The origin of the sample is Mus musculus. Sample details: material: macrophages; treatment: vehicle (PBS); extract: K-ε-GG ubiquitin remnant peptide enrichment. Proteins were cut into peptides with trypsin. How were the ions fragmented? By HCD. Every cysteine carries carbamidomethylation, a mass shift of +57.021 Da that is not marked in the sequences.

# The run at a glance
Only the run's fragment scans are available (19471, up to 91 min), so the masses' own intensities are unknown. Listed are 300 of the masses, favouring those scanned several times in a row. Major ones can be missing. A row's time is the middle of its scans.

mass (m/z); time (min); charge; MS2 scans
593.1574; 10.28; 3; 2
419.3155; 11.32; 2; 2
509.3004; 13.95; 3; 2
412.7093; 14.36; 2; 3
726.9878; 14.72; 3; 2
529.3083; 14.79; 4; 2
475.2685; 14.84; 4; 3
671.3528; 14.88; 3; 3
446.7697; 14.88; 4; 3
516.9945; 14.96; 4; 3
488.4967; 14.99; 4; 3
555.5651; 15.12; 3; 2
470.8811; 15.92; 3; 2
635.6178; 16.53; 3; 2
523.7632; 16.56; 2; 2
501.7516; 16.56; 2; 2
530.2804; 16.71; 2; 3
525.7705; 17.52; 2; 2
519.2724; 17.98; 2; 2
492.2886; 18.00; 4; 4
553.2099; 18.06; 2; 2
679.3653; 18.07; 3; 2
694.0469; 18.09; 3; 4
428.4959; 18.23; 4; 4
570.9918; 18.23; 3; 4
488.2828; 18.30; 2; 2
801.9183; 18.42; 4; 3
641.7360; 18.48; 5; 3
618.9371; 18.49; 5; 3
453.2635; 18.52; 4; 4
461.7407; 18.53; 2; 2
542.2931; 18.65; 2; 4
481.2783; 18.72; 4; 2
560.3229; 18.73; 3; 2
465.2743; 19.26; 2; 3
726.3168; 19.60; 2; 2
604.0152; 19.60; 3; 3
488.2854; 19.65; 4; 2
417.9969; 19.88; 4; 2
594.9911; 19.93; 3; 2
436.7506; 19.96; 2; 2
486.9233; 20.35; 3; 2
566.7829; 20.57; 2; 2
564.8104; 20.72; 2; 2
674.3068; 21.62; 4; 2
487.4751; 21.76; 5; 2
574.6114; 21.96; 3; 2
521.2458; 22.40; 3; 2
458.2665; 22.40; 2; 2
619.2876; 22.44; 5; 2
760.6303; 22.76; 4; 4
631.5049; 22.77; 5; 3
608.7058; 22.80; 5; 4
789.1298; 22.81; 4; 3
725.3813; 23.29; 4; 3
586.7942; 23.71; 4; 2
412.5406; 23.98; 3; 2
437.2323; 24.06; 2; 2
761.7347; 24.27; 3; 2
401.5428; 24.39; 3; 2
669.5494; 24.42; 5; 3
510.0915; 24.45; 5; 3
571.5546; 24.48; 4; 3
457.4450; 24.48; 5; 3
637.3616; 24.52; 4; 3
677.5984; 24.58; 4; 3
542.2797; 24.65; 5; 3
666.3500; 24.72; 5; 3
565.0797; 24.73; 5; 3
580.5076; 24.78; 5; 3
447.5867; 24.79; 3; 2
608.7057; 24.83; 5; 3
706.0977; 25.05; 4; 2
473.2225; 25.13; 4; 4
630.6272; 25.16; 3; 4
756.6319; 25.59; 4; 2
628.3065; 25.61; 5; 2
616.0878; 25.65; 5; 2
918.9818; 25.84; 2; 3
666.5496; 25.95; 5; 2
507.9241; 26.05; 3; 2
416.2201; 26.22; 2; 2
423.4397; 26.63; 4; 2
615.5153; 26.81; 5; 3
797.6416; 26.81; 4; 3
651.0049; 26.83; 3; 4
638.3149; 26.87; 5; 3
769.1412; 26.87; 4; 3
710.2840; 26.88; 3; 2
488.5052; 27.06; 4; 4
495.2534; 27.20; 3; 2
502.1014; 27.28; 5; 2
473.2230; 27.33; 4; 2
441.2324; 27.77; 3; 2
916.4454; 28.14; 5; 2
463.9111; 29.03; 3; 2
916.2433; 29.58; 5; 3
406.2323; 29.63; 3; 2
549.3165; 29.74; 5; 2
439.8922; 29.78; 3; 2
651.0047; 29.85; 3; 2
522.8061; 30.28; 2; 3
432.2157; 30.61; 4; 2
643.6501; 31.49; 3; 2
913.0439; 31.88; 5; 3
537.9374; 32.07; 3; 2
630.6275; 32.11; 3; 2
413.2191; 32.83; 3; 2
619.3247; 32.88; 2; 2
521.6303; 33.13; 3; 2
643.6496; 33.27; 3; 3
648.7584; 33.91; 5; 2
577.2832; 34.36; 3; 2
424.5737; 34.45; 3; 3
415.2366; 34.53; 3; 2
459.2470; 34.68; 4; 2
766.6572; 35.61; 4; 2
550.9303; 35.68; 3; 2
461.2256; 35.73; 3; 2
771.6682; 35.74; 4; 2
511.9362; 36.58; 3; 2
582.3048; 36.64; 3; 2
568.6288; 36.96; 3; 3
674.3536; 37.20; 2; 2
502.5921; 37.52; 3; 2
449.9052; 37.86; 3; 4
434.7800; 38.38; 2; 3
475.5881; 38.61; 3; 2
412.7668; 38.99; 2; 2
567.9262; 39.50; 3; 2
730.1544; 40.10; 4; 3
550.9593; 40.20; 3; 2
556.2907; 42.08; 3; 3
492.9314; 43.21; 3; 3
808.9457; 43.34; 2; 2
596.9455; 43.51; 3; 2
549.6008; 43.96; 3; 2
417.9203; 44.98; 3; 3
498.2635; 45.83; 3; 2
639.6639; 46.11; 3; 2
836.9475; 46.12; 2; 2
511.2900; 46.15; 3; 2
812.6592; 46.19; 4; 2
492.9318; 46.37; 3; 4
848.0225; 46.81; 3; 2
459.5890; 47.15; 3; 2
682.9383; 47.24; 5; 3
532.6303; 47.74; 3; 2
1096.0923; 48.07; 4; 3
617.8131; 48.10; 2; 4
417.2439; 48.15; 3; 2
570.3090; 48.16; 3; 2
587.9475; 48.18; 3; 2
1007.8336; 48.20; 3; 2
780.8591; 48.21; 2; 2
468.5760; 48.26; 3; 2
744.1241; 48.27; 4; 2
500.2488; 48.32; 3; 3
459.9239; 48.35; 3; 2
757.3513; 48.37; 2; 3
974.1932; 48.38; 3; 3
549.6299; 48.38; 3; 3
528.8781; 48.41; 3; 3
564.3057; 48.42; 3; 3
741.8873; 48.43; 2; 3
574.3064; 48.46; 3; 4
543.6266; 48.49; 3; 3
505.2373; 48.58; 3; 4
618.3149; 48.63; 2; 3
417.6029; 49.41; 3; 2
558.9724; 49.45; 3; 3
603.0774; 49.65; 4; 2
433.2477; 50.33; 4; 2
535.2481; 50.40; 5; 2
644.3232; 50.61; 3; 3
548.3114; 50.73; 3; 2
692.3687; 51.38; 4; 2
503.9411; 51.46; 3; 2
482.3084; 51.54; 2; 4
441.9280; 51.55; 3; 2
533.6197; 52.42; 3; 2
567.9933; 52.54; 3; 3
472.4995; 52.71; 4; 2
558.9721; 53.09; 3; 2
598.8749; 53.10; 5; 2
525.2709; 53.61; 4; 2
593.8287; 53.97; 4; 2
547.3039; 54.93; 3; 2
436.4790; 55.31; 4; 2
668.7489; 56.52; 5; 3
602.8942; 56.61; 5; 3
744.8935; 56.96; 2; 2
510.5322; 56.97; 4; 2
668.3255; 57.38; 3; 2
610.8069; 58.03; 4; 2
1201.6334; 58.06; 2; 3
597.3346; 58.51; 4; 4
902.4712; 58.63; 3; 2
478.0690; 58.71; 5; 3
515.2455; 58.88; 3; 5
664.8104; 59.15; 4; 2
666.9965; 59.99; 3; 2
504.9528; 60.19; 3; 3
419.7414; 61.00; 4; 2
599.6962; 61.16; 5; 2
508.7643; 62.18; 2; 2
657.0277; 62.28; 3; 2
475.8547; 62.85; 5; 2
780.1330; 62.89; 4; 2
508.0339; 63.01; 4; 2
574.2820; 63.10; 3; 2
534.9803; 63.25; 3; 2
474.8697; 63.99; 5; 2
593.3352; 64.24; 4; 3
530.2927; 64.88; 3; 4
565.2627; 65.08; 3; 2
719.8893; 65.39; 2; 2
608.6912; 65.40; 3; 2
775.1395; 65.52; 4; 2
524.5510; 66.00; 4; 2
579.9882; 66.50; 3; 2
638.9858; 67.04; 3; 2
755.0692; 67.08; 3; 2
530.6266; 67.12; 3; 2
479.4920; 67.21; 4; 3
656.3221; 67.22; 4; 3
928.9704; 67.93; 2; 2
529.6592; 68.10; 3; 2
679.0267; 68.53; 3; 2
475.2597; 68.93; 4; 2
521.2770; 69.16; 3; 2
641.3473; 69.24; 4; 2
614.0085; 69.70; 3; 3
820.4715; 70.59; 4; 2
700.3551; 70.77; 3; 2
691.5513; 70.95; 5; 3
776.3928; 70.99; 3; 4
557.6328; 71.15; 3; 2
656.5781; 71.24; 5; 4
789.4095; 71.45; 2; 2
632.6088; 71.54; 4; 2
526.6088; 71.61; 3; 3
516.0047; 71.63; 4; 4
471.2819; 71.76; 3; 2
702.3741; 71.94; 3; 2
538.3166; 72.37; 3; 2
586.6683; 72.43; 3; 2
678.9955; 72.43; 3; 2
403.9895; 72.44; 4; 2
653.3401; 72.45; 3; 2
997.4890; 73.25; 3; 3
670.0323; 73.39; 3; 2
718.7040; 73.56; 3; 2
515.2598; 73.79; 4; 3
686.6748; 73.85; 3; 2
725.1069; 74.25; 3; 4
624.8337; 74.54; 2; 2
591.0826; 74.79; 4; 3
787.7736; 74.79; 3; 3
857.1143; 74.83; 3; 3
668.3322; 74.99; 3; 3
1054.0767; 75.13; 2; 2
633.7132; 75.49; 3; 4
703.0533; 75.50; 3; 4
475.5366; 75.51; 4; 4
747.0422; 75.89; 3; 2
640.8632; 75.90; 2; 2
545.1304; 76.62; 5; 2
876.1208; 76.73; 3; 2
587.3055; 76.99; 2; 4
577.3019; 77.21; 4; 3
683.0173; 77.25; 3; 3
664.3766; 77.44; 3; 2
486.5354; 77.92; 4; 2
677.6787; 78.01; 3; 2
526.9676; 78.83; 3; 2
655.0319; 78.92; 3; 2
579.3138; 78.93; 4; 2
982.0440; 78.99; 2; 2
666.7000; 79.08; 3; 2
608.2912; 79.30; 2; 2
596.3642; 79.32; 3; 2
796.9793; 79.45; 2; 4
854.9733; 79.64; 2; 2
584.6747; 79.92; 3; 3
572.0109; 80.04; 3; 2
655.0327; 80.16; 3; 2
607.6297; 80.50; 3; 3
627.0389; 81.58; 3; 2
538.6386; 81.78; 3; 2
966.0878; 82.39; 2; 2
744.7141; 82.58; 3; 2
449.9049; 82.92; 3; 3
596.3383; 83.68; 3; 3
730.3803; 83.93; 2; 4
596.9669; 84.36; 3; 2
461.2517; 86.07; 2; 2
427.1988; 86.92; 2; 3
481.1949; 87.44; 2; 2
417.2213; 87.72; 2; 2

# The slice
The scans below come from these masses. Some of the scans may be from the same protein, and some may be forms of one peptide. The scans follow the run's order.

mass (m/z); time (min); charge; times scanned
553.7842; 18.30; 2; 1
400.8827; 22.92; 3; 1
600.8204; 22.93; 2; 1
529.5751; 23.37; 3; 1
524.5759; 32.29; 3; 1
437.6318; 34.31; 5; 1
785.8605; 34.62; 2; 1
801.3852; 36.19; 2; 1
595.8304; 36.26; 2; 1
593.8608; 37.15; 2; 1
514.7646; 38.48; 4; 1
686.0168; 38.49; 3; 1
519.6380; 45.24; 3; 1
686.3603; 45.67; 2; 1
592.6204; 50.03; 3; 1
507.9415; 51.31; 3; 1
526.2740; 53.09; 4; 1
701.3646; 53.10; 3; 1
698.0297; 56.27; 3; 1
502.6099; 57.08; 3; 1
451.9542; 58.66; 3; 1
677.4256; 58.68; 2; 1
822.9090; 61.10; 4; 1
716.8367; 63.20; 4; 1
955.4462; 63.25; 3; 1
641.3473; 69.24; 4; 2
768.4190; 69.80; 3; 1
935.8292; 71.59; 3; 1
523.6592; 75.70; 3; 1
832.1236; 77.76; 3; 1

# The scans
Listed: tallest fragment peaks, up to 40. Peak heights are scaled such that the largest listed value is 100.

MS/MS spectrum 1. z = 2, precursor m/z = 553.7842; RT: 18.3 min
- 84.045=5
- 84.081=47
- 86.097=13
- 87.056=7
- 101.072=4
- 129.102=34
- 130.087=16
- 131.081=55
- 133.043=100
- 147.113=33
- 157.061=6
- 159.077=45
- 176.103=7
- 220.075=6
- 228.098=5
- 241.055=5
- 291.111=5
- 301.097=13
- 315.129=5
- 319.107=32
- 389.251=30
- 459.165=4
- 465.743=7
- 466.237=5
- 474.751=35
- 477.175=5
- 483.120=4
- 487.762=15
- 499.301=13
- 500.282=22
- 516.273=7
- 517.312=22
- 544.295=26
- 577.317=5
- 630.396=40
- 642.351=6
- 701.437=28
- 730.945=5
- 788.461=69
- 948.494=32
Call: SACSAIQK[+114.0429]K (prob. 0.99)
From: von Willebrand factor A domain-containing protein 5A (Vwa5a, Q99KC8)
Assignments: 147.113 y1, 389.251 y2, 517.312 y3, 630.396 y4, 701.437 y5, 788.461 y6, 948.494 y7, 474.751 y7 2+, 159.077 b2, 319.107 b3, 477.175 b5, 129.102 y1-H2O, 130.087 y1-NH3, 499.301 y3-H2O, 500.282 y3-NH3, 465.743 y7-H2O 2+, 466.237 y7-NH3 2+, 301.097 b3-H2O, 459.165 b5-H2O, 131.081 a2, 291.111 a3, 84.045 imm Q-NH3, 84.081 imm K-NH3, 86.097 imm L/I, 101.072 imm Q, 133.043 imm C(cam)

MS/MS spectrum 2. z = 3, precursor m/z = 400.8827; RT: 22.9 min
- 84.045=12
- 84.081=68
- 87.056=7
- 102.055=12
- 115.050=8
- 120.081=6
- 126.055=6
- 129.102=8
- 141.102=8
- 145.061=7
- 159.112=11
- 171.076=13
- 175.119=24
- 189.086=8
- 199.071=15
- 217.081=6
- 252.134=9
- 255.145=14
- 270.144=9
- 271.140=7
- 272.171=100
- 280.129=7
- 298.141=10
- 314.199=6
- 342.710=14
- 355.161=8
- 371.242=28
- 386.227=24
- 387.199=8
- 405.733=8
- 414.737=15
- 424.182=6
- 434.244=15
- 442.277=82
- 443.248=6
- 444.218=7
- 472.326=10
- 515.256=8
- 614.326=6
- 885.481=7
Call: ESVGSGK[+114.0429]AVPR (prob. 0.99)
From: Aldo-keto reductase family 1 member A1 (Akr1a1, Q9JII6)
Assignments: 175.119 y1, 272.171 y2, 371.242 y3, 442.277 y4, 342.710 y5 2+, 414.737 y7 2+, 885.481 y8, 443.248 y8 2+, 217.081 b2, 255.145 y2-NH3, 405.733 y7-H2O 2+, 434.244 y8-H2O 2+, 199.071 b2-H2O, 298.141 b3-H2O, 355.161 b4-H2O, 102.055 a1, 189.086 a2, 145.061 internal GS, 387.199 internal SGK[+114.0429], 444.218 internal GSGK[+114.0429], 84.045 imm E-H2O

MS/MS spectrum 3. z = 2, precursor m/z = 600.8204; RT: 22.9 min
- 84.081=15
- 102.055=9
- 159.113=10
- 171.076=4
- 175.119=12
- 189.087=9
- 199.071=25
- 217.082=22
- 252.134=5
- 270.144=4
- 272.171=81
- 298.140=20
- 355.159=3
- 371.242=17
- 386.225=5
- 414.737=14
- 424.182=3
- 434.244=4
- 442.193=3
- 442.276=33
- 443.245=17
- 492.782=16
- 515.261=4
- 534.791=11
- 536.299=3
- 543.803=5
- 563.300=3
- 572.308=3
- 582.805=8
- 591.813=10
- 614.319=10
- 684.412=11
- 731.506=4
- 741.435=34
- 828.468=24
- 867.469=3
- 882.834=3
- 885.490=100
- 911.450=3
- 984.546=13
Same neutral mass as scan 2, at another charge and at about the same time. Recurring here: that scan's b2, y1, y2, y3, y4, y7 2+, y8 and y8 2+.
Call: ESVGSGK[+114.0429]AVPR (prob. 0.99)
From: Aldo-keto reductase family 1 member A1 (Akr1a1, Q9JII6)
Assignments: 175.119 y1, 272.171 y2, 371.242 y3, 442.276 y4, 684.412 y5, 741.435 y6, 828.468 y7, 414.737 y7 2+, 885.490 y8, 443.245 y8 2+, 492.782 y9 2+, 536.299 y10 2+, 217.082 b2, 434.244 y8-H2O 2+, 199.071 b2-H2O, 298.140 b3-H2O, 355.159 b4-H2O, 442.193 b5-H2O, 911.450 b9-H2O, 102.055 a1, 189.087 a2, 591.813 prec-H2O 2+

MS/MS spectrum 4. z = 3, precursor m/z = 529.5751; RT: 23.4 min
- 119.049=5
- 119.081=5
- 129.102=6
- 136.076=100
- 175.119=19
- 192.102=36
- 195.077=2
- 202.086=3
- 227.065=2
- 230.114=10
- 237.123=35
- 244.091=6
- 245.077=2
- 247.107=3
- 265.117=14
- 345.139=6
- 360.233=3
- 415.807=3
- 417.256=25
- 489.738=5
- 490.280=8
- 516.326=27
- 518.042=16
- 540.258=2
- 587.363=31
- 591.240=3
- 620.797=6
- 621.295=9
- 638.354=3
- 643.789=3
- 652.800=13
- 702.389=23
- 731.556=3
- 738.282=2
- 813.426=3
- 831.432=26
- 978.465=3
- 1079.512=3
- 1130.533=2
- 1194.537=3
Call: YTQDTM[+15.9949]EDAVK[+114.0429]R (prob. 0.99)
From: von Willebrand factor A domain-containing protein 5A (Vwa5a, Q99KC8)
Assignments: 175.119 y1, 417.256 y2, 516.326 y3, 587.363 y4, 702.389 y5, 831.432 y6, 978.465 y7, 489.738 y7 2+, 1079.512 y8, 540.258 y8 2+, 1194.537 y9, 265.117 b2, 813.426 y6-H2O, 652.800 y10-H2O 2+, 247.107 b2-H2O, 591.240 b5-H2O, 738.282 b6-H2O, 237.123 a2, 227.065 internal ED-H2O, 230.114 internal TQ, 244.091 internal QD, 245.077 internal ED, 345.139 internal TQD, 136.076 imm Y

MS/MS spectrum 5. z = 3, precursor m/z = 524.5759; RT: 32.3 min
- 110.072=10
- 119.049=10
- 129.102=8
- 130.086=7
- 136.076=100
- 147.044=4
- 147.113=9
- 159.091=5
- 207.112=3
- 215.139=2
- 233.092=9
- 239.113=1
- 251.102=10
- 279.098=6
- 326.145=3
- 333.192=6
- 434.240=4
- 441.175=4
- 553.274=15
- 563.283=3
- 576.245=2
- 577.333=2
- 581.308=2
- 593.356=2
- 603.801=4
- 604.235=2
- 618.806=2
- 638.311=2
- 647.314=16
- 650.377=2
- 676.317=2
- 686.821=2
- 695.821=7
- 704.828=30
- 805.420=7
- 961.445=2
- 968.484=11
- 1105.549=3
Call: YDSTHYK[+114.0429]ETWK (prob. 0.99)
From: Aldo-keto reductase family 1 member A1 (Akr1a1, Q9JII6)
Assignments: 147.113 y1, 333.192 y2, 434.240 y3, 563.283 y4, 805.420 y5, 968.484 y6, 1105.549 y7, 553.274 y7 2+, 603.801 y8 2+, 647.314 y9 2+, 704.828 y10 2+, 279.098 b2, 604.235 b5, 129.102 y1-H2O, 130.086 y1-NH3, 638.311 y9-H2O 2+, 695.821 y10-H2O 2+, 251.102 a2, 576.245 a5, 239.113 internal TH, 326.145 internal STH, 441.175 internal DSTH, 110.072 imm H, 136.076 imm Y, 159.091 imm W

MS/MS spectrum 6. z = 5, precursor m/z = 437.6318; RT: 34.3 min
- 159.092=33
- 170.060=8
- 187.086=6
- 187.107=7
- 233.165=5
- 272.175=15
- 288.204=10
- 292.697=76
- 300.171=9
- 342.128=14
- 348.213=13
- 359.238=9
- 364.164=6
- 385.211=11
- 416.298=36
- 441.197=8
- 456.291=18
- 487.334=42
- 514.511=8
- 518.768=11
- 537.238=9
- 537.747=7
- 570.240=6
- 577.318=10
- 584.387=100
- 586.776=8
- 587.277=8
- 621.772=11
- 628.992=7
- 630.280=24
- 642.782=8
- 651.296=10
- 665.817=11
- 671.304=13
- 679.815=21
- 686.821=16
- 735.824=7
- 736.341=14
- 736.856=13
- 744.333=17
Call: LWNTK[+114.0429]HHPEDVEPALRK (prob. 0.90)
From: Aldo-keto reductase family 1 member A1 (Akr1a1, Q9JII6)
Assignments: 416.298 y3, 487.334 y4, 584.387 y5, 292.697 y5 2+, 577.318 y10 2+, 385.211 y10 3+, 628.992 y15 3+, 300.171 b2, 686.821 b10 2+, 348.213 y6-H2O 2+, 272.175 a2, 342.128 internal PED, 441.197 internal PEDV, 570.240 internal PEDVE, 159.092 imm W

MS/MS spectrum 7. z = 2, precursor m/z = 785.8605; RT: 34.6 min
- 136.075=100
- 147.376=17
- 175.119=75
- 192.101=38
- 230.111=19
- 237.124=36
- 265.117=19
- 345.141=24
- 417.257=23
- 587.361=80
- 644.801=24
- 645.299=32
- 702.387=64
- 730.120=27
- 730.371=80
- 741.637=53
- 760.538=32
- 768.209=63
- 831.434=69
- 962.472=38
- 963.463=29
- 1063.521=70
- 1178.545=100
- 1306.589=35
Relative to scan 4, this peptide measures about 16.00 Da lighter. Shared peaks include that scan's b2, y1, y2, y4, y5 and y6. Shifted by that mass: that scan's y7 to 962.472, y8 to 1063.521, y9 to 1178.545.
Call: YTQDTMEDAVK[+114.0429]R (prob. 0.99)
From: von Willebrand factor A domain-containing protein 5A (Vwa5a, Q99KC8)
Assignments: 175.119 y1, 417.257 y2, 587.361 y4, 702.387 y5, 831.434 y6, 962.472 y7, 1063.521 y8, 1178.545 y9, 1306.589 y10, 265.117 b2, 644.801 y10-H2O 2+, 645.299 y10-NH3 2+, 237.124 a2, 345.141 internal TQD, 136.075 imm Y

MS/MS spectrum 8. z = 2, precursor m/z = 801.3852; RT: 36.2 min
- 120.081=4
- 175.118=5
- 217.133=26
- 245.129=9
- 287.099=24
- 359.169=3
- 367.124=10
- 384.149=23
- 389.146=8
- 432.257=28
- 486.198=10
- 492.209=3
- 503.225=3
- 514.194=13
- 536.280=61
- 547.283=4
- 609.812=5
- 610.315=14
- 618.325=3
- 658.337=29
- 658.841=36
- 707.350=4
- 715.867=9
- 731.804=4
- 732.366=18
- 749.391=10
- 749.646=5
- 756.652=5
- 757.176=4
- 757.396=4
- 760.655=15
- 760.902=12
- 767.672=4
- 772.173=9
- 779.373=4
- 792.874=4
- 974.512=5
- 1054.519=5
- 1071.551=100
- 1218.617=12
Call: GDNPFPK[+114.0429]NADGTVR (prob. 0.99)
From: Aldo-keto reductase family 1 member A1 (Akr1a1, Q9JII6)
Assignments: 175.118 y1, 432.257 y4, 547.283 y5, 618.325 y6, 732.366 y7, 974.512 y8, 1071.551 y9, 536.280 y9 2+, 1218.617 y10, 609.812 y10 2+, 658.337 y11 2+, 287.099 b3, 384.149 b4, 1054.519 y9-NH3, 367.124 b4-NH3, 514.194 b5-NH3, 792.874 prec-NH3 2+, 217.133 internal PF-CO, 245.129 internal PF, 359.169 internal NPF, 120.081 imm F, 658.841 y11 2+ M+1

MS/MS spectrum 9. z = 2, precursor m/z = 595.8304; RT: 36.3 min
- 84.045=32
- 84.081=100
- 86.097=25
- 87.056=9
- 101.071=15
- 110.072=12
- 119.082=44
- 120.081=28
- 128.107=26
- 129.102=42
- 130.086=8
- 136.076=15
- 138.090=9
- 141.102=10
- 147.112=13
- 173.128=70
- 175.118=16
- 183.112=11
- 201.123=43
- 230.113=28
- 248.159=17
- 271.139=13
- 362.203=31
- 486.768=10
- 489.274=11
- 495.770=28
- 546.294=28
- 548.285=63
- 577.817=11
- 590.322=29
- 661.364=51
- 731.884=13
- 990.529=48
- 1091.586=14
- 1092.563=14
Call: VTSK[+114.0429]LWNTK (prob. 0.99)
From: Aldo-keto reductase family 1 member A1 (Akr1a1, Q9JII6)
Assignments: 147.112 y1, 248.159 y2, 362.203 y3, 548.285 y4, 661.364 y5, 990.529 y7, 495.770 y7 2+, 1091.586 y8, 546.294 y8 2+, 201.123 b2, 129.102 y1-H2O, 130.086 y1-NH3, 486.768 y7-H2O 2+, 183.112 b2-H2O, 173.128 a2, 84.081 imm K-NH3, 86.097 imm L/I, 87.056 imm N

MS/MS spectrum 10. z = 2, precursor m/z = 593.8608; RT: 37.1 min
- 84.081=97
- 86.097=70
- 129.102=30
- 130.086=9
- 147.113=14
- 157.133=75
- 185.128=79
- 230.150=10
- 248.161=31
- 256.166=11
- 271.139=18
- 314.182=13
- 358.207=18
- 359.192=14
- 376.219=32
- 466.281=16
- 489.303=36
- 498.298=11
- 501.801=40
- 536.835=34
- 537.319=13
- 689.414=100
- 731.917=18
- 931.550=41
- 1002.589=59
Call: LAAK[+114.0429]SLIQTK (prob. 0.99)
From: von Willebrand factor A domain-containing protein 5A (Vwa5a, Q99KC8)
Assignments: 147.113 y1, 248.161 y2, 376.219 y3, 489.303 y4, 689.414 y6, 931.550 y7, 466.281 y7 2+, 1002.589 y8, 501.801 y8 2+, 537.319 y9 2+, 185.128 b2, 256.166 b3, 498.298 b4, 129.102 y1-H2O, 130.086 y1-NH3, 230.150 y2-H2O, 358.207 y3-H2O, 359.192 y3-NH3, 157.133 a2, 314.182 internal AK[+114.0429], 84.081 imm K-NH3, 86.097 imm L/I

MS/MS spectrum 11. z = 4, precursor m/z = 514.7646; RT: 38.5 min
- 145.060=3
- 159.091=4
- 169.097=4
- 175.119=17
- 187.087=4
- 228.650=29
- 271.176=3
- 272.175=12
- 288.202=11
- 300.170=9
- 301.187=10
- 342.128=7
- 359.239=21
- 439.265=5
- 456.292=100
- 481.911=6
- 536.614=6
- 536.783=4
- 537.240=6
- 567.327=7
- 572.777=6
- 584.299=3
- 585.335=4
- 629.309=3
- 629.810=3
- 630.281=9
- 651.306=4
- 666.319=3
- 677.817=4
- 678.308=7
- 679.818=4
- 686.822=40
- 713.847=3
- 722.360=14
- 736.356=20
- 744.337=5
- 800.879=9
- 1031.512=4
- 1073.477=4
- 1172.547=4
Against scan 6, the neutral mass is about 128.09 Da lighter. The peaks in common include scan 6's b2 and b10 2+. Moved by the same mass, divided by the ion's charge: that scan's y3 to 288.202 (y2 here), y4 to 359.239 (y3 here), y5 to 456.292 (y4 here), y5 2+ to 228.650 (y4 2+ here).
Call: LWNTK[+114.0429]HHPEDVEPALR (prob. 0.99)
From: Aldo-keto reductase family 1 member A1 (Akr1a1, Q9JII6)
Assignments: 175.119 y1, 288.202 y2, 359.239 y3, 456.292 y4, 228.650 y4 2+, 585.335 y5, 300.170 b2, 1031.512 b7, 629.309 b9 2+, 686.822 b10 2+, 736.356 b11 2+, 800.879 b12 2+, 271.176 y2-NH3, 439.265 y4-NH3, 567.327 y5-H2O, 677.817 b10-H2O 2+, 678.308 b10-NH3 2+, 272.175 a2, 169.097 internal PA, 342.128 internal PED, 159.091 imm W, 629.810 b9 2+ M+1

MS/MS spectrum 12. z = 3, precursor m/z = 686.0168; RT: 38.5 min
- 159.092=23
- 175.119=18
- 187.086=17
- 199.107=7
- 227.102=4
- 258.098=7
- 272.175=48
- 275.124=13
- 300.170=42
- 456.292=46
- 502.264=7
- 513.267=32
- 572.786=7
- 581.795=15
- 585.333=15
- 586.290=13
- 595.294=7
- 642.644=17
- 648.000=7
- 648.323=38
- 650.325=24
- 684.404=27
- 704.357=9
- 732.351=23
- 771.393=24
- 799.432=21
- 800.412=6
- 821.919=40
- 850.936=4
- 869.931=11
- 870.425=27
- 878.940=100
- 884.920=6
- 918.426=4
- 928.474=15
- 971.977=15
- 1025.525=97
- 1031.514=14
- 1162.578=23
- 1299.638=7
The same neutral mass as scan 11, in a different charge state and at about the same time. Recurring here: scan 11's b2, b7, y1, y4 and y5.
Call: LWNTK[+114.0429]HHPEDVEPALR (prob. 0.99)
From: Aldo-keto reductase family 1 member A1 (Akr1a1, Q9JII6)
Assignments: 175.119 y1, 456.292 y4, 585.333 y5, 684.404 y6, 799.432 y7, 928.474 y8, 1025.525 y9, 513.267 y9 2+, 1162.578 y10, 581.795 y10 2+, 1299.638 y11, 650.325 y11 2+, 771.393 y12 2+, 821.919 y13 2+, 878.940 y14 2+, 971.977 y15 2+, 648.323 y15 3+, 300.170 b2, 1031.514 b7, 884.920 b14 2+, 572.786 y10-H2O 2+, 869.931 y14-H2O 2+, 870.425 y14-NH3 2+, 272.175 a2, 199.107 internal PE-CO, 227.102 internal PE, 275.124 internal HH, 595.294 internal NTK[+114.0429]H, 159.092 imm W

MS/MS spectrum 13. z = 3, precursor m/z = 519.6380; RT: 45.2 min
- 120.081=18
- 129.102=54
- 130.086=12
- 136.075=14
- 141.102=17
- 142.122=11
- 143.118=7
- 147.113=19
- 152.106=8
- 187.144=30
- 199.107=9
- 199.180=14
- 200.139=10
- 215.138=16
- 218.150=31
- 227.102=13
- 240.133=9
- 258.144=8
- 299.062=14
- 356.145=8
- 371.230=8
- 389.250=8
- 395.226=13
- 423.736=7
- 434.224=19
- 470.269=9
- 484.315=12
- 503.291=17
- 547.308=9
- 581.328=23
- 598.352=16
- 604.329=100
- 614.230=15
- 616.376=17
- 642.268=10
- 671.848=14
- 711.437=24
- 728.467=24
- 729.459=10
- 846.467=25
Call: KELINIK[+114.0429]GISEAK (prob. 0.99)
From: DNA repair protein RAD51 homolog 1 (Rad51, Q08297)
Assignments: 147.113 y1, 218.150 y2, 434.224 y4, 547.308 y5, 604.329 y6, 846.467 y7, 423.736 y7 2+, 258.144 b2, 371.230 b3, 484.315 b4, 598.352 b5, 711.437 b6, 129.102 y1-H2O, 130.086 y1-NH3, 200.139 y2-H2O, 240.133 b2-H2O, 581.328 b5-NH3, 470.269 internal NIK[+114.0429]

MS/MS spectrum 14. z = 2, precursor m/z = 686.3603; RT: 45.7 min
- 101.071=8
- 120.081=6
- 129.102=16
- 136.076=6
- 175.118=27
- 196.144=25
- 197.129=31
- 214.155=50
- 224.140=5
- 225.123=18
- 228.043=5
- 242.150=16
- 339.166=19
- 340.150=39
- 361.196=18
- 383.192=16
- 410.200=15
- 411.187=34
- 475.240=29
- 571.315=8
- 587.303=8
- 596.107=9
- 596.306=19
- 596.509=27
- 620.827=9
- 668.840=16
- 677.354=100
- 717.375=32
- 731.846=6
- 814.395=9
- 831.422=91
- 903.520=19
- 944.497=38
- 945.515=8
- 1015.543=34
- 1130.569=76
Call: QLDALNK[+114.0429]NWR (prob. 0.99)
From: Aldo-keto reductase family 1 member A1 (Akr1a1, Q9JII6)
Assignments: 175.118 y1, 361.196 y2, 475.240 y3, 717.375 y4, 831.422 y5, 944.497 y6, 1015.543 y7, 1130.569 y8, 242.150 b2, 814.395 y5-NH3, 224.140 b2-H2O, 225.123 b2-NH3, 339.166 b3-H2O, 340.150 b3-NH3, 410.200 b4-H2O, 411.187 b4-NH3, 101.071 a1, 214.155 a2, 677.354 prec-H2O 2+

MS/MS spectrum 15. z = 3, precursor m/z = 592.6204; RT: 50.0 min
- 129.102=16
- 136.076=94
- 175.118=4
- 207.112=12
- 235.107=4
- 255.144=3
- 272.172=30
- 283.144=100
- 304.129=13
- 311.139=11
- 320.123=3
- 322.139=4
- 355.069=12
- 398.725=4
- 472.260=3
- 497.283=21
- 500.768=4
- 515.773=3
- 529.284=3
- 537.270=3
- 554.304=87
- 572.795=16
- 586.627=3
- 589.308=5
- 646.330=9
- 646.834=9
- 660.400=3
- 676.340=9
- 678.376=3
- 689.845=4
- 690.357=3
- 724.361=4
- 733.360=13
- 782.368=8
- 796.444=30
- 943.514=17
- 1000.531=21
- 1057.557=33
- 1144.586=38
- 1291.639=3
Call: FYSSFSGGFK[+114.0429]GPQPR (prob. 0.99)
From: von Willebrand factor A domain-containing protein 5A (Vwa5a, Q99KC8)
Assignments: 175.118 y1, 272.172 y2, 497.283 y4, 554.304 y5, 796.444 y6, 398.725 y6 2+, 943.514 y7, 472.260 y7 2+, 1000.531 y8, 500.768 y8 2+, 1057.557 y9, 529.284 y9 2+, 1144.586 y10, 572.795 y10 2+, 1291.639 y11, 646.330 y11 2+, 689.845 y12 2+, 733.360 y13 2+, 311.139 b2, 255.144 y2-NH3, 537.270 y5-NH3, 724.361 y13-H2O 2+, 283.144 a2, 207.112 internal SF-CO, 235.107 internal SF, 304.129 internal SSF-H2O, 322.139 internal SSF, 136.076 imm Y, 646.834 y11 2+ M+1

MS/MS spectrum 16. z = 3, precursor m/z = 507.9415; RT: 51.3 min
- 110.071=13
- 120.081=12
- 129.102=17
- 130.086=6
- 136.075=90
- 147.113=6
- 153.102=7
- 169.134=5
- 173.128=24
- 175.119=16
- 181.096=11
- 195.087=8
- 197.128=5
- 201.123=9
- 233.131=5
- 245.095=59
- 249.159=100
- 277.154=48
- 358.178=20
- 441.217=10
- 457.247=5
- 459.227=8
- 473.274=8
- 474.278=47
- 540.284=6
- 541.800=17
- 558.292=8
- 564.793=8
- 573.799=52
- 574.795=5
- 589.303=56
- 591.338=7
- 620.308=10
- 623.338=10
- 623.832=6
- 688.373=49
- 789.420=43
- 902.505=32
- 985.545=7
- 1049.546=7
Call: YIVPM[+15.9949]ITVDGK[+114.0429]R (prob. 0.99)
From: Aldo-keto reductase family 1 member A1 (Akr1a1, Q9JII6)
Assignments: 175.119 y1, 474.278 y3, 589.303 y4, 688.373 y5, 789.420 y6, 902.505 y7, 1049.546 y8, 573.799 y9 2+, 623.338 y10 2+, 277.154 b2, 473.274 b4, 620.308 b5, 457.247 y3-NH3, 985.545 y8-CH4SO, 541.800 y9-CH4SO 2+, 564.793 y9-H2O 2+, 591.338 y10-CH4SO 2+, 249.159 a2, 169.134 internal VP-CO, 173.128 internal TV-CO, 197.128 internal VP, 201.123 internal TV, 245.095 internal PM[+15.9949], 358.178 internal PM[+15.9949]I, 459.227 internal PM[+15.9949]IT, 558.292 internal PM[+15.9949]ITV, 136.075 imm Y

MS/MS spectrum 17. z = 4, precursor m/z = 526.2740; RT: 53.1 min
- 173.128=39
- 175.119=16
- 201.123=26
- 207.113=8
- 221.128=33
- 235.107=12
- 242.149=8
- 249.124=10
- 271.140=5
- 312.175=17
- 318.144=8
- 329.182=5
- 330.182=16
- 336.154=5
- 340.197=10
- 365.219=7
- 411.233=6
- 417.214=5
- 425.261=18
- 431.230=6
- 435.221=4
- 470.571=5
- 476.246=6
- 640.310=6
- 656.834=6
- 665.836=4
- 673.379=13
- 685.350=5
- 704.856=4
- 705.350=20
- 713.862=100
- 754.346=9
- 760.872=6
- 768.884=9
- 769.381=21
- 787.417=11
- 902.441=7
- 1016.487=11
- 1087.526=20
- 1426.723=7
Call: VTFSLQPK[+114.0429]ANDNFTIHR (prob. 0.99)
From: von Willebrand factor A domain-containing protein 5A (Vwa5a, Q99KC8)
Assignments: 175.119 y1, 312.175 y2, 425.261 y3, 673.379 y5, 787.417 y6, 902.441 y7, 1016.487 y8, 1087.526 y9, 1426.723 y11, 713.862 y11 2+, 476.246 y11 3+, 201.123 b2, 435.221 b4, 704.856 y11-H2O 2+, 705.350 y11-NH3 2+, 768.884 y12-H2O 2+, 769.381 y12-NH3 2+, 330.182 b3-H2O, 417.214 b4-H2O, 173.128 a2, 207.113 internal FS-CO, 221.128 internal TF-CO, 235.107 internal FS, 242.149 internal LQ, 249.124 internal TF, 318.144 internal TFS-H2O, 329.182 internal SLQ, 336.154 internal TFS, 340.197 internal PK[+114.0429], 411.233 internal PK[+114.0429]A, 754.346 internal PK[+114.0429]ANDN

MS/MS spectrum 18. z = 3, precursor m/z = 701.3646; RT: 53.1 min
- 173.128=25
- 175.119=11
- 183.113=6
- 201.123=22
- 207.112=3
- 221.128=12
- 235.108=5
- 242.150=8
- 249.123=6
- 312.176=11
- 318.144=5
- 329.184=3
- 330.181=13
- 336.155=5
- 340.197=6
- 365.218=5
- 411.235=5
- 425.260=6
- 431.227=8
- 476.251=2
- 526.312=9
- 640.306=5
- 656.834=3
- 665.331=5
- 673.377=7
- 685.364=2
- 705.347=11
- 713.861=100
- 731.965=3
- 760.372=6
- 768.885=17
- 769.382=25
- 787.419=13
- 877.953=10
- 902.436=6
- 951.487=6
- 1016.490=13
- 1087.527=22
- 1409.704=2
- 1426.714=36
Same neutral mass as scan 17, at another charge and at about the same time. Shared peaks include scan 17's y2, y3, y5, y6, y8, y9, y11 and y11 2+.
Call: VTFSLQPK[+114.0429]ANDNFTIHR (prob. 0.99)
From: von Willebrand factor A domain-containing protein 5A (Vwa5a, Q99KC8)
Assignments: 175.119 y1, 312.176 y2, 425.260 y3, 526.312 y4, 673.377 y5, 787.419 y6, 1016.490 y8, 1087.527 y9, 665.331 y10 2+, 1426.714 y11, 713.861 y11 2+, 877.953 y14 2+, 951.487 y15 2+, 201.123 b2, 1409.704 y11-NH3, 705.347 y11-NH3 2+, 768.885 y12-H2O 2+, 769.382 y12-NH3 2+, 183.113 b2-H2O, 330.181 b3-H2O, 173.128 a2, 207.112 internal FS-CO, 221.128 internal TF-CO, 235.108 internal FS, 242.150 internal LQ, 249.123 internal TF, 318.144 internal TFS-H2O, 329.184 internal SLQ, 336.155 internal TFS, 340.197 internal PK[+114.0429], 411.235 internal PK[+114.0429]A, 476.251 internal FSLQ, 640.306 internal PK[+114.0429]AND

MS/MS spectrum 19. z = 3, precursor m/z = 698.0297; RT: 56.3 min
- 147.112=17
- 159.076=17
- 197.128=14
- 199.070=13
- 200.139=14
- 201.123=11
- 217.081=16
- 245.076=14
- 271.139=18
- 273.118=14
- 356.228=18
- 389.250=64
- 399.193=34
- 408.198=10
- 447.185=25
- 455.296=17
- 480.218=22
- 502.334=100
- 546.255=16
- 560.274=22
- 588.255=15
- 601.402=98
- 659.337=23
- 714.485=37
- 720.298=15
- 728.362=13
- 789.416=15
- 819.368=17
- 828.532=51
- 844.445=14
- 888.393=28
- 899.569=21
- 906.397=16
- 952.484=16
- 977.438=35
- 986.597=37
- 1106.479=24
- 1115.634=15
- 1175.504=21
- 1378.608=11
Call: VPAYDLCSAESANLVLK[+114.0429]K (prob. 0.98)
From: von Willebrand factor A domain-containing protein 5A (Vwa5a, Q99KC8)
Assignments: 147.112 y1, 389.250 y2, 502.334 y3, 601.402 y4, 714.485 y5, 828.532 y6, 899.569 y7, 986.597 y8, 1115.634 y9, 197.128 b2, 546.255 b5, 659.337 b6, 819.368 b7, 906.397 b8, 977.438 b9, 1106.479 b10, 888.393 b8-H2O, 1175.504 b11-H2O, 159.076 internal SA, 199.070 internal ES-H2O, 217.081 internal ES, 273.118 internal SAN, 356.228 internal LK[+114.0429], 447.185 internal PAYD, 455.296 internal VLK[+114.0429], 560.274 internal PAYDL, 720.298 internal PAYDLC

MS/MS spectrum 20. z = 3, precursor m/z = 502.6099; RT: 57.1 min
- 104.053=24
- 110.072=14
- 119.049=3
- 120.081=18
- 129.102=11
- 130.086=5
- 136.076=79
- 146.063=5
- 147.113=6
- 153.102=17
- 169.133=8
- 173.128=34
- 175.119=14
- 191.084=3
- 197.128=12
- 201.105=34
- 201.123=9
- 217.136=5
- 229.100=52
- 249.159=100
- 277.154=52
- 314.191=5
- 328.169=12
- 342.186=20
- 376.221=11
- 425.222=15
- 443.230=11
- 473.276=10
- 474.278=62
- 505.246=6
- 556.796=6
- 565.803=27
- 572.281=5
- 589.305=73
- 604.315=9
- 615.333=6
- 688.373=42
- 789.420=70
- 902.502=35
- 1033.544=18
Against scan 16, the neutral mass is about 15.99 Da lighter. Recurring here: that scan's b2, b4, y1, y3, y4, y5, y6 and y7. Moved by the same mass, divided by the ion's charge: that scan's b5 to 604.315, y8 to 1033.544, y9 2+ to 565.803, y10 2+ to 615.333.
Call: YIVPMITVDGK[+114.0429]R (prob. 0.99)
From: Aldo-keto reductase family 1 member A1 (Akr1a1, Q9JII6)
Assignments: 175.119 y1, 474.278 y3, 589.305 y4, 688.373 y5, 789.420 y6, 902.502 y7, 1033.544 y8, 565.803 y9 2+, 615.333 y10 2+, 277.154 b2, 376.221 b3, 473.276 b4, 604.315 b5, 572.281 y4-NH3, 556.796 y9-H2O 2+, 249.159 a2, 169.133 internal VP-CO, 173.128 internal TV-CO, 197.128 internal VP, 201.105 internal PM-CO, 201.123 internal TV, 229.100 internal PM, 328.169 internal VPM, 342.186 internal PMI, 443.230 internal PMIT, 104.053 imm M, 136.076 imm Y

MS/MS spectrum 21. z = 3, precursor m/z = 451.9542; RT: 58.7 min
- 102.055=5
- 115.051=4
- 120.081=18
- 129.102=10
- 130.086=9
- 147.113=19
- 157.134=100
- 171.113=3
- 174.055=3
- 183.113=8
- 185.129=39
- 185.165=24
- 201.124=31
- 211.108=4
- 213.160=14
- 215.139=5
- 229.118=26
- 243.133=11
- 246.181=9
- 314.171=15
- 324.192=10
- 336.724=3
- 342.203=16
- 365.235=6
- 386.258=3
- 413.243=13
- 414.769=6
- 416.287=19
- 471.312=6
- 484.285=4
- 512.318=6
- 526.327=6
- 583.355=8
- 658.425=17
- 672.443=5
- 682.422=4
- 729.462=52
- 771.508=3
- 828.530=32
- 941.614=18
Call: ALEVLVAK[+114.0429]GLVK (prob. 0.99)
From: Aldo-keto reductase family 1 member A1 (Akr1a1, Q9JII6)
Assignments: 147.113 y1, 246.181 y2, 416.287 y4, 658.425 y5, 729.462 y6, 365.235 y6 2+, 828.530 y7, 414.769 y7 2+, 941.614 y8, 471.312 y8 2+, 185.129 b2, 314.171 b3, 413.243 b4, 526.327 b5, 129.102 y1-H2O, 130.086 y1-NH3, 157.134 a2, 171.113 internal VA, 185.165 internal VL-CO, 201.124 internal EV-CO, 211.108 internal EV-H2O, 213.160 internal VL, 215.139 internal LE-CO, 229.118 internal EV, 243.133 internal LE, 324.192 internal LEV-H2O, 342.203 internal LEV, 484.285 internal AK[+114.0429]GL, 512.318 internal K[+114.0429]GLV, 102.055 imm E

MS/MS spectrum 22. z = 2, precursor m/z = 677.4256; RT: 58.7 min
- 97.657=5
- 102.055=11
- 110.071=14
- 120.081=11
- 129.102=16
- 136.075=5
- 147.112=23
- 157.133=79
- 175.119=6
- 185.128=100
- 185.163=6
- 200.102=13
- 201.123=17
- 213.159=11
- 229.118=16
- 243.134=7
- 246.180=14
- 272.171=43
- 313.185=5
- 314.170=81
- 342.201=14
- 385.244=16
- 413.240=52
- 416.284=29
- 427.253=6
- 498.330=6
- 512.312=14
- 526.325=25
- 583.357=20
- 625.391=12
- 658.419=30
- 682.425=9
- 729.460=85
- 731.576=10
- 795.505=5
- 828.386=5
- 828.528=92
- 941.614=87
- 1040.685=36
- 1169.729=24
Same neutral mass as scan 21, at another charge and at about the same time. Recurring here: that scan's b5, y1, y2, y4, y5, y6, y7 and y8.
Call: ALEVLVAK[+114.0429]GLVK (prob. 0.99)
From: Aldo-keto reductase family 1 member A1 (Akr1a1, Q9JII6)
Assignments: 147.112 y1, 246.180 y2, 416.284 y4, 658.419 y5, 729.460 y6, 828.528 y7, 941.614 y8, 1040.685 y9, 1169.729 y10, 185.128 b2, 314.170 b3, 413.240 b4, 526.325 b5, 625.391 b6, 129.102 y1-H2O, 157.133 a2, 385.244 a4, 498.330 a5, 185.163 internal VL-CO, 201.123 internal EV-CO, 213.159 internal VL, 229.118 internal EV, 243.134 internal LE, 342.201 internal LEV, 102.055 imm E

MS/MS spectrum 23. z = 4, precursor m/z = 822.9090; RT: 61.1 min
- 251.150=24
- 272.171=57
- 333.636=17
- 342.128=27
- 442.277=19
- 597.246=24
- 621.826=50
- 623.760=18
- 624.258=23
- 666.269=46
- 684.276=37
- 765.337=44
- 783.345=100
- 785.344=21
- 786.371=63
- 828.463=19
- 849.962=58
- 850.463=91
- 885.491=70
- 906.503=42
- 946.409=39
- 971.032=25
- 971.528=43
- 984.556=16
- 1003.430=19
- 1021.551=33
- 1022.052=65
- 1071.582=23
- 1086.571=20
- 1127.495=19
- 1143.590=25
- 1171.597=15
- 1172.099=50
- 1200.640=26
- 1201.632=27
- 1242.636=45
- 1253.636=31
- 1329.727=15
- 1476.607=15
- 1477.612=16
Call: HIDCASVYGNETEIGEALKESVGSGK[+114.0429]AVPR picked at isotope +1 (prob. 0.99)
From: Aldo-keto reductase family 1 member A1 (Akr1a1, Q9JII6)
Assignments: 272.171 y2, 442.277 y4, 828.463 y7, 885.491 y8, 984.556 y9, 1071.582 y10, 1200.640 y11, 849.962 y16 2+, 906.503 y17 2+, 971.032 y18 2+, 1021.551 y19 2+, 1171.597 y22 2+, 251.150 b2, 597.246 b5, 684.276 b6, 783.345 b7, 946.409 b8, 1003.430 b9, 623.760 b11 2+, 1476.607 b13, 666.269 b6-H2O, 333.636 b6-H2O 2+, 765.337 b7-H2O, 624.258 b11 2+ M+1, 850.463 y16 2+ M+1, 971.528 y18 2+ M+1, 1022.052 y19 2+ M+1, 1172.099 y22 2+ M+1, 1477.612 b13 M+1

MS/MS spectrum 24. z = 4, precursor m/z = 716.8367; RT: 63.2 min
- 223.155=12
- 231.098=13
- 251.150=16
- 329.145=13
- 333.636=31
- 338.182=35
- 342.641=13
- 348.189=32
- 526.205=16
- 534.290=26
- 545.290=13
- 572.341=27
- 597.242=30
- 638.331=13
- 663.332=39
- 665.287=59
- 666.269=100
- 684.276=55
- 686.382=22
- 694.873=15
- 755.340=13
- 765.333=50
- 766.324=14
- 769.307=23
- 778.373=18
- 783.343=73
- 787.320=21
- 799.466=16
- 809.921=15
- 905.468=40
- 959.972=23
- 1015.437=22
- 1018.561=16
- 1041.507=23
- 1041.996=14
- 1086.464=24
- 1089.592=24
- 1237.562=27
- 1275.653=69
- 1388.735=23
Call: HIDCASVYGNETEIGEALK[+114.0429]ESVGSGK (prob. 0.99)
From: Aldo-keto reductase family 1 member A1 (Akr1a1, Q9JII6)
Assignments: 348.189 y4, 534.290 y6, 663.332 y7, 905.468 y8, 1018.561 y9, 1089.592 y10, 545.290 y10 2+, 1275.653 y12, 638.331 y12 2+, 1388.735 y13, 694.873 y13 2+, 809.921 y15 2+, 959.972 y18 2+, 1041.507 y19 2+, 251.150 b2, 526.205 b4, 597.242 b5, 684.276 b6, 342.641 b6 2+, 783.343 b7, 666.269 b6-H2O, 333.636 b6-H2O 2+, 765.333 b7-H2O, 665.287 b12-H2O 2+, 223.155 a2, 338.182 a3, 231.098 internal ET

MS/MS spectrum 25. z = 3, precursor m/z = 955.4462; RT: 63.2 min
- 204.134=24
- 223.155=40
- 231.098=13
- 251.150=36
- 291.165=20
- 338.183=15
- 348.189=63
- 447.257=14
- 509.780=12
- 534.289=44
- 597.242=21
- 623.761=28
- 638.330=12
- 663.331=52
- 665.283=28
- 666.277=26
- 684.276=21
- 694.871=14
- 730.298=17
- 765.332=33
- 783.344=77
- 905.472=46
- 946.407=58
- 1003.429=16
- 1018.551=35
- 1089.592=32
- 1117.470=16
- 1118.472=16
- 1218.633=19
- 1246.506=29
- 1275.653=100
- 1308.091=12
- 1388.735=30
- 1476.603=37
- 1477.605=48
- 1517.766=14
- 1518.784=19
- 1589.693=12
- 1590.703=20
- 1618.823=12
Same neutral mass as scan 24, in a different charge state and at about the same time. Recurring here: that scan's y7, y8, y9, y10, y12, y12 2+, y13 and y13 2+.
Call: HIDCASVYGNETEIGEALK[+114.0429]ESVGSGK (prob. 0.99)
From: Aldo-keto reductase family 1 member A1 (Akr1a1, Q9JII6)
Assignments: 204.134 y2, 291.165 y3, 348.189 y4, 447.257 y5, 534.289 y6, 663.331 y7, 905.472 y8, 1018.551 y9, 509.780 y9 2+, 1089.592 y10, 1218.633 y11, 1275.653 y12, 638.330 y12 2+, 1388.735 y13, 694.871 y13 2+, 1517.766 y14, 1618.823 y15, 251.150 b2, 597.242 b5, 684.276 b6, 783.344 b7, 946.407 b8, 1003.429 b9, 1117.470 b10, 1246.506 b11, 623.761 b11 2+, 1476.603 b13, 1589.693 b14, 765.332 b7-H2O, 665.283 b12-H2O 2+, 730.298 b13-NH3 2+, 223.155 a2, 338.183 a3, 231.098 internal ET, 1118.472 b10 M+1, 1477.605 b13 M+1, 1590.703 b14 M+1

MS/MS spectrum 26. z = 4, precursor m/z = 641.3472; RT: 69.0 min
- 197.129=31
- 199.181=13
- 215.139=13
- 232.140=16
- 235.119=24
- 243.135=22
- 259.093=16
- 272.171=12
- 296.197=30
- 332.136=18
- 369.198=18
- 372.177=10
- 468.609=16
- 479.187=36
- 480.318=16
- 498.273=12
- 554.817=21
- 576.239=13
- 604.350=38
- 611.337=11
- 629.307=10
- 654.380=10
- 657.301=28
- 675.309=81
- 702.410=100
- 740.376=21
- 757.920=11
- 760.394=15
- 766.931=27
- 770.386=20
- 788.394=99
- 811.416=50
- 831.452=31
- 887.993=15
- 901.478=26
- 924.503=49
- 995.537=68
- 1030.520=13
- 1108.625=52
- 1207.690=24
Call: HPDEPVLLEEPVVLALAEK[+114.0429]HGR (prob. 0.99)
From: Aldo-keto reductase family 1 member A1 (Akr1a1, Q9JII6)
Assignments: 232.140 y2, 369.198 y3, 611.337 y4, 740.376 y5, 811.416 y6, 924.503 y7, 995.537 y8, 498.273 y8 2+, 1108.625 y9, 554.817 y9 2+, 1207.690 y10, 604.350 y10 2+, 702.410 y12 2+, 468.609 y12 3+, 766.931 y13 2+, 831.452 y14 2+, 887.993 y15 2+, 235.119 b2, 479.187 b4, 576.239 b5, 675.309 b6, 788.394 b7, 901.478 b8, 1030.520 b9, 757.920 y13-H2O 2+, 332.136 b3-H2O, 657.301 b6-H2O, 770.386 b7-H2O, 760.394 a7, 197.129 internal PV, 215.139 internal LE-CO, 243.135 internal LE, 259.093 internal EE, 296.197 internal PVV, 372.177 internal LEE, 480.318 internal PVVLA

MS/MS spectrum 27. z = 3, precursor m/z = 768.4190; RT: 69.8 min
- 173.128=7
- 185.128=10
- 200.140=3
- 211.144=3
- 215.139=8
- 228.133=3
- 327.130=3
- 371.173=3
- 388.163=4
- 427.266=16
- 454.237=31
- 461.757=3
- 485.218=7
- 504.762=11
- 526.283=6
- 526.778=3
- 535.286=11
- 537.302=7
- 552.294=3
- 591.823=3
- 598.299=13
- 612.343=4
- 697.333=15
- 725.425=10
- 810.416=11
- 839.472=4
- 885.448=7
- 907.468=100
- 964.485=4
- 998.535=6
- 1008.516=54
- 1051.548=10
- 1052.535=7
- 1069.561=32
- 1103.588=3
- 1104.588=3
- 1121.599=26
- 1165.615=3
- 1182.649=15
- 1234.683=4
Call: ALK[+114.0429]ANLGGTEILTPLCNIYK (prob. 0.99)
From: von Willebrand factor A domain-containing protein 5A (Vwa5a, Q99KC8)
Assignments: 537.302 y4, 697.333 y5, 810.416 y6, 907.468 y7, 454.237 y7 2+, 1008.516 y8, 504.762 y8 2+, 1121.599 y9, 1234.683 y10, 185.128 b2, 427.266 b3, 612.343 b5, 725.425 b6, 839.472 b8, 1069.561 b10, 535.286 b10 2+, 1182.649 b11, 591.823 b11 2+, 1103.588 y9-H2O, 552.294 y9-H2O 2+, 461.757 b9-H2O 2+, 1051.548 b10-H2O, 1052.535 b10-NH3, 526.283 b10-H2O 2+, 1165.615 b11-NH3, 200.140 internal NL-CO, 211.144 internal PL, 215.139 internal LT, 228.133 internal NL, 371.173 internal PLC, 388.163 internal LCN, 485.218 internal PLCN, 598.299 internal PLCNI, 1104.588 y9-H2O M+1

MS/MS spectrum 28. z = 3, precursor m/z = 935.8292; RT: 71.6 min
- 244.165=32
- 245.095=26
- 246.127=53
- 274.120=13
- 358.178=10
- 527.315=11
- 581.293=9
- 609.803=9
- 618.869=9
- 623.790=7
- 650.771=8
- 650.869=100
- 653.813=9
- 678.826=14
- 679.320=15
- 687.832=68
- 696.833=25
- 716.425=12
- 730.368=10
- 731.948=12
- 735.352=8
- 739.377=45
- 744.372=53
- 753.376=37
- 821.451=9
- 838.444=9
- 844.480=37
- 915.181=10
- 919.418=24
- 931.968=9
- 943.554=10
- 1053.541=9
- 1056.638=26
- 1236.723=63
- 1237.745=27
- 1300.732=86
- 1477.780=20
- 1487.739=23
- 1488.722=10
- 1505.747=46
Call: KAVAW[+31.9898]LHDHAGSSIPM[+15.9949]LVQAANSLLK (prob. 0.35)
From: von Willebrand factor A domain-containing protein 5A (Vwa5a, Q99KC8), if the peptide is right
Assignments: 716.425 y7, 844.480 y8, 943.554 y9, 1056.638 y10, 1300.732 y12, 650.869 y12 2+, 838.444 b7, 581.293 b10 2+, 609.803 b11 2+, 696.833 b13 2+, 1505.747 b14, 753.376 b14 2+, 931.968 b17 2+, 1236.723 y12-CH4SO, 618.869 y12-CH4SO 2+, 687.832 b13-H2O 2+, 1487.739 b14-H2O, 1488.722 b14-NH3, 744.372 b14-H2O 2+, 245.095 internal PM[+15.9949], 358.178 internal IPM[+15.9949]

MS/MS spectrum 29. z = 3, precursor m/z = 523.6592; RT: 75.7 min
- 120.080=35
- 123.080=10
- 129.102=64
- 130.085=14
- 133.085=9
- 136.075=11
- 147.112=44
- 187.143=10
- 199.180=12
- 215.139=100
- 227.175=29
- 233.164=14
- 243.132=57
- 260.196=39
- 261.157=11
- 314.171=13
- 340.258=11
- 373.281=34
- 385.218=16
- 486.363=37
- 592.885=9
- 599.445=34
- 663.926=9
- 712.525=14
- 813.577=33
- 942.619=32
Call: IEAAK[+114.0429]ETLLLLLK (prob. 0.99)
From: von Willebrand factor A domain-containing protein 5A (Vwa5a, Q99KC8)
Assignments: 147.112 y1, 260.196 y2, 373.281 y3, 187.143 y3 2+, 486.363 y4, 599.445 y5, 712.525 y6, 813.577 y7, 942.619 y8, 592.885 y9 2+, 663.926 y11 2+, 243.132 b2, 314.171 b3, 129.102 y1-H2O, 130.085 y1-NH3, 215.139 a2, 199.180 internal LL-CO, 227.175 internal LL, 340.258 internal LLL, 385.218 internal AAK[+114.0429]

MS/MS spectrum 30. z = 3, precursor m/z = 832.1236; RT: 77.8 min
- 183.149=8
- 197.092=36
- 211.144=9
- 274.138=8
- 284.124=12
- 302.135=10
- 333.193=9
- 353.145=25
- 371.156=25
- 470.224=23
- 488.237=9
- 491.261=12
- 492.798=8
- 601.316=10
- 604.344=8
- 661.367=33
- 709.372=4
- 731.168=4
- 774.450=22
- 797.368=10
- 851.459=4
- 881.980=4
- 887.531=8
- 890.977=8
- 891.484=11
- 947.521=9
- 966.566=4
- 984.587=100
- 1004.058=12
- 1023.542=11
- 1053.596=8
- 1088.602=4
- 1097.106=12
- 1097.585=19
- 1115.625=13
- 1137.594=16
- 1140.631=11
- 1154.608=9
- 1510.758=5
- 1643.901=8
Call: [+42.0106]-TASSVLLHTGQK[+114.0429]MPLIGLGTWK (prob. 0.99)
From: Aldo-keto reductase family 1 member A1 (Akr1a1, Q9JII6)
Assignments: 333.193 y2, 491.261 y4, 604.344 y5, 661.367 y6, 774.450 y7, 887.531 y8, 984.587 y9, 492.798 y9 2+, 1115.625 y10, 1643.901 y14, 890.977 y15 2+, 947.521 y16 2+, 1004.058 y17 2+, 1053.596 y18 2+, 1097.106 y19 2+, 1140.631 y20 2+, 302.135 b3, 488.237 b5, 601.316 b6, 851.459 b8, 1137.594 b11, 1510.758 b13, 966.566 y9-H2O, 881.980 y15-H2O 2+, 1088.602 y19-NH3 2+, 197.092 b2-H2O, 284.124 b3-H2O, 371.156 b4-H2O, 470.224 b5-H2O, 274.138 a3, 183.149 internal PL-CO, 211.144 internal PL, 891.484 y15 2+ M+1

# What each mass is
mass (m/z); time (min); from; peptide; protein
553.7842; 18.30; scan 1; SACSAIQK[+114.0429]K; Vwa5a
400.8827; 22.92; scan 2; ESVGSGK[+114.0429]AVPR; Akr1a1
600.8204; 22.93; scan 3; ESVGSGK[+114.0429]AVPR; Akr1a1
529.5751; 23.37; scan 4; YTQDTM[+15.9949]EDAVK[+114.0429]R; Vwa5a
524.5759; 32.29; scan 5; YDSTHYK[+114.0429]ETWK; Akr1a1
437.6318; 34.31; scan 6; LWNTK[+114.0429]HHPEDVEPALRK; Akr1a1
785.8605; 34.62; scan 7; YTQDTMEDAVK[+114.0429]R; Vwa5a
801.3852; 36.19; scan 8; GDNPFPK[+114.0429]NADGTVR; Akr1a1
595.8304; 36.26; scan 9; VTSK[+114.0429]LWNTK; Akr1a1
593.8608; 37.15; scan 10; LAAK[+114.0429]SLIQTK; Vwa5a
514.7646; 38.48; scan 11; LWNTK[+114.0429]HHPEDVEPALR; Akr1a1
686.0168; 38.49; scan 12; LWNTK[+114.0429]HHPEDVEPALR; Akr1a1
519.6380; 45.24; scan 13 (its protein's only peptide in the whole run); KELINIK[+114.0429]GISEAK; Rad51 (rests on one peptide)
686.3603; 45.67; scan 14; QLDALNK[+114.0429]NWR; Akr1a1
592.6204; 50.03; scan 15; FYSSFSGGFK[+114.0429]GPQPR; Vwa5a
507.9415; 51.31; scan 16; YIVPM[+15.9949]ITVDGK[+114.0429]R; Akr1a1
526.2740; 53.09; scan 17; VTFSLQPK[+114.0429]ANDNFTIHR; Vwa5a
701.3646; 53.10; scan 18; VTFSLQPK[+114.0429]ANDNFTIHR; Vwa5a
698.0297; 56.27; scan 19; VPAYDLCSAESANLVLK[+114.0429]K; Vwa5a
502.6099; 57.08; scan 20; YIVPMITVDGK[+114.0429]R; Akr1a1
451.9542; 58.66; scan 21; ALEVLVAK[+114.0429]GLVK; Akr1a1
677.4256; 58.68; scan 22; ALEVLVAK[+114.0429]GLVK; Akr1a1
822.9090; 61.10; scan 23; HIDCASVYGNETEIGEALKESVGSGK[+114.0429]AVPR picked at isotope +1; Akr1a1
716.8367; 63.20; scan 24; HIDCASVYGNETEIGEALK[+114.0429]ESVGSGK; Akr1a1
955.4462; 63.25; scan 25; HIDCASVYGNETEIGEALK[+114.0429]ESVGSGK; Akr1a1
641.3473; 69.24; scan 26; HPDEPVLLEEPVVLALAEK[+114.0429]HGR; Akr1a1
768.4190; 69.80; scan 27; ALK[+114.0429]ANLGGTEILTPLCNIYK; Vwa5a
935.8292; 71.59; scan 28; KAVAW[+31.9898]LHDHAGSSIPM[+15.9949]LVQAANSLLK (only a guess); Vwa5a, if the peptide is right
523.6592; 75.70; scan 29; IEAAK[+114.0429]ETLLLLLK; Vwa5a
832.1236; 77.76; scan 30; [+42.0106]-TASSVLLHTGQK[+114.0429]MPLIGLGTWK; Akr1a1

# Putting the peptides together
- Scans 1, 4, 7, 10, 15, 17, 18, 19, 27 and 29: 8 peptides of von Willebrand factor A domain-containing protein 5A (Vwa5a, Q99KC8). These scans cover residues 306-318, 345-356, 359-378, 531-557, 621-635 and 639-665 of its 793 residues. Scan 28 may belong here too.
- Scans 2, 3, 5, 6, 8, 9, 11, 12, 14, 16, 20, 21, 22, 23, 24, 25, 26 and 30: 13 peptides of Aldo-keto reductase family 1 member A1 (Akr1a1, Q9JII6). These scans cover residues 2-23, 43-72, 77-97, 121-157, 222-243 and 288-309 of its 325 residues.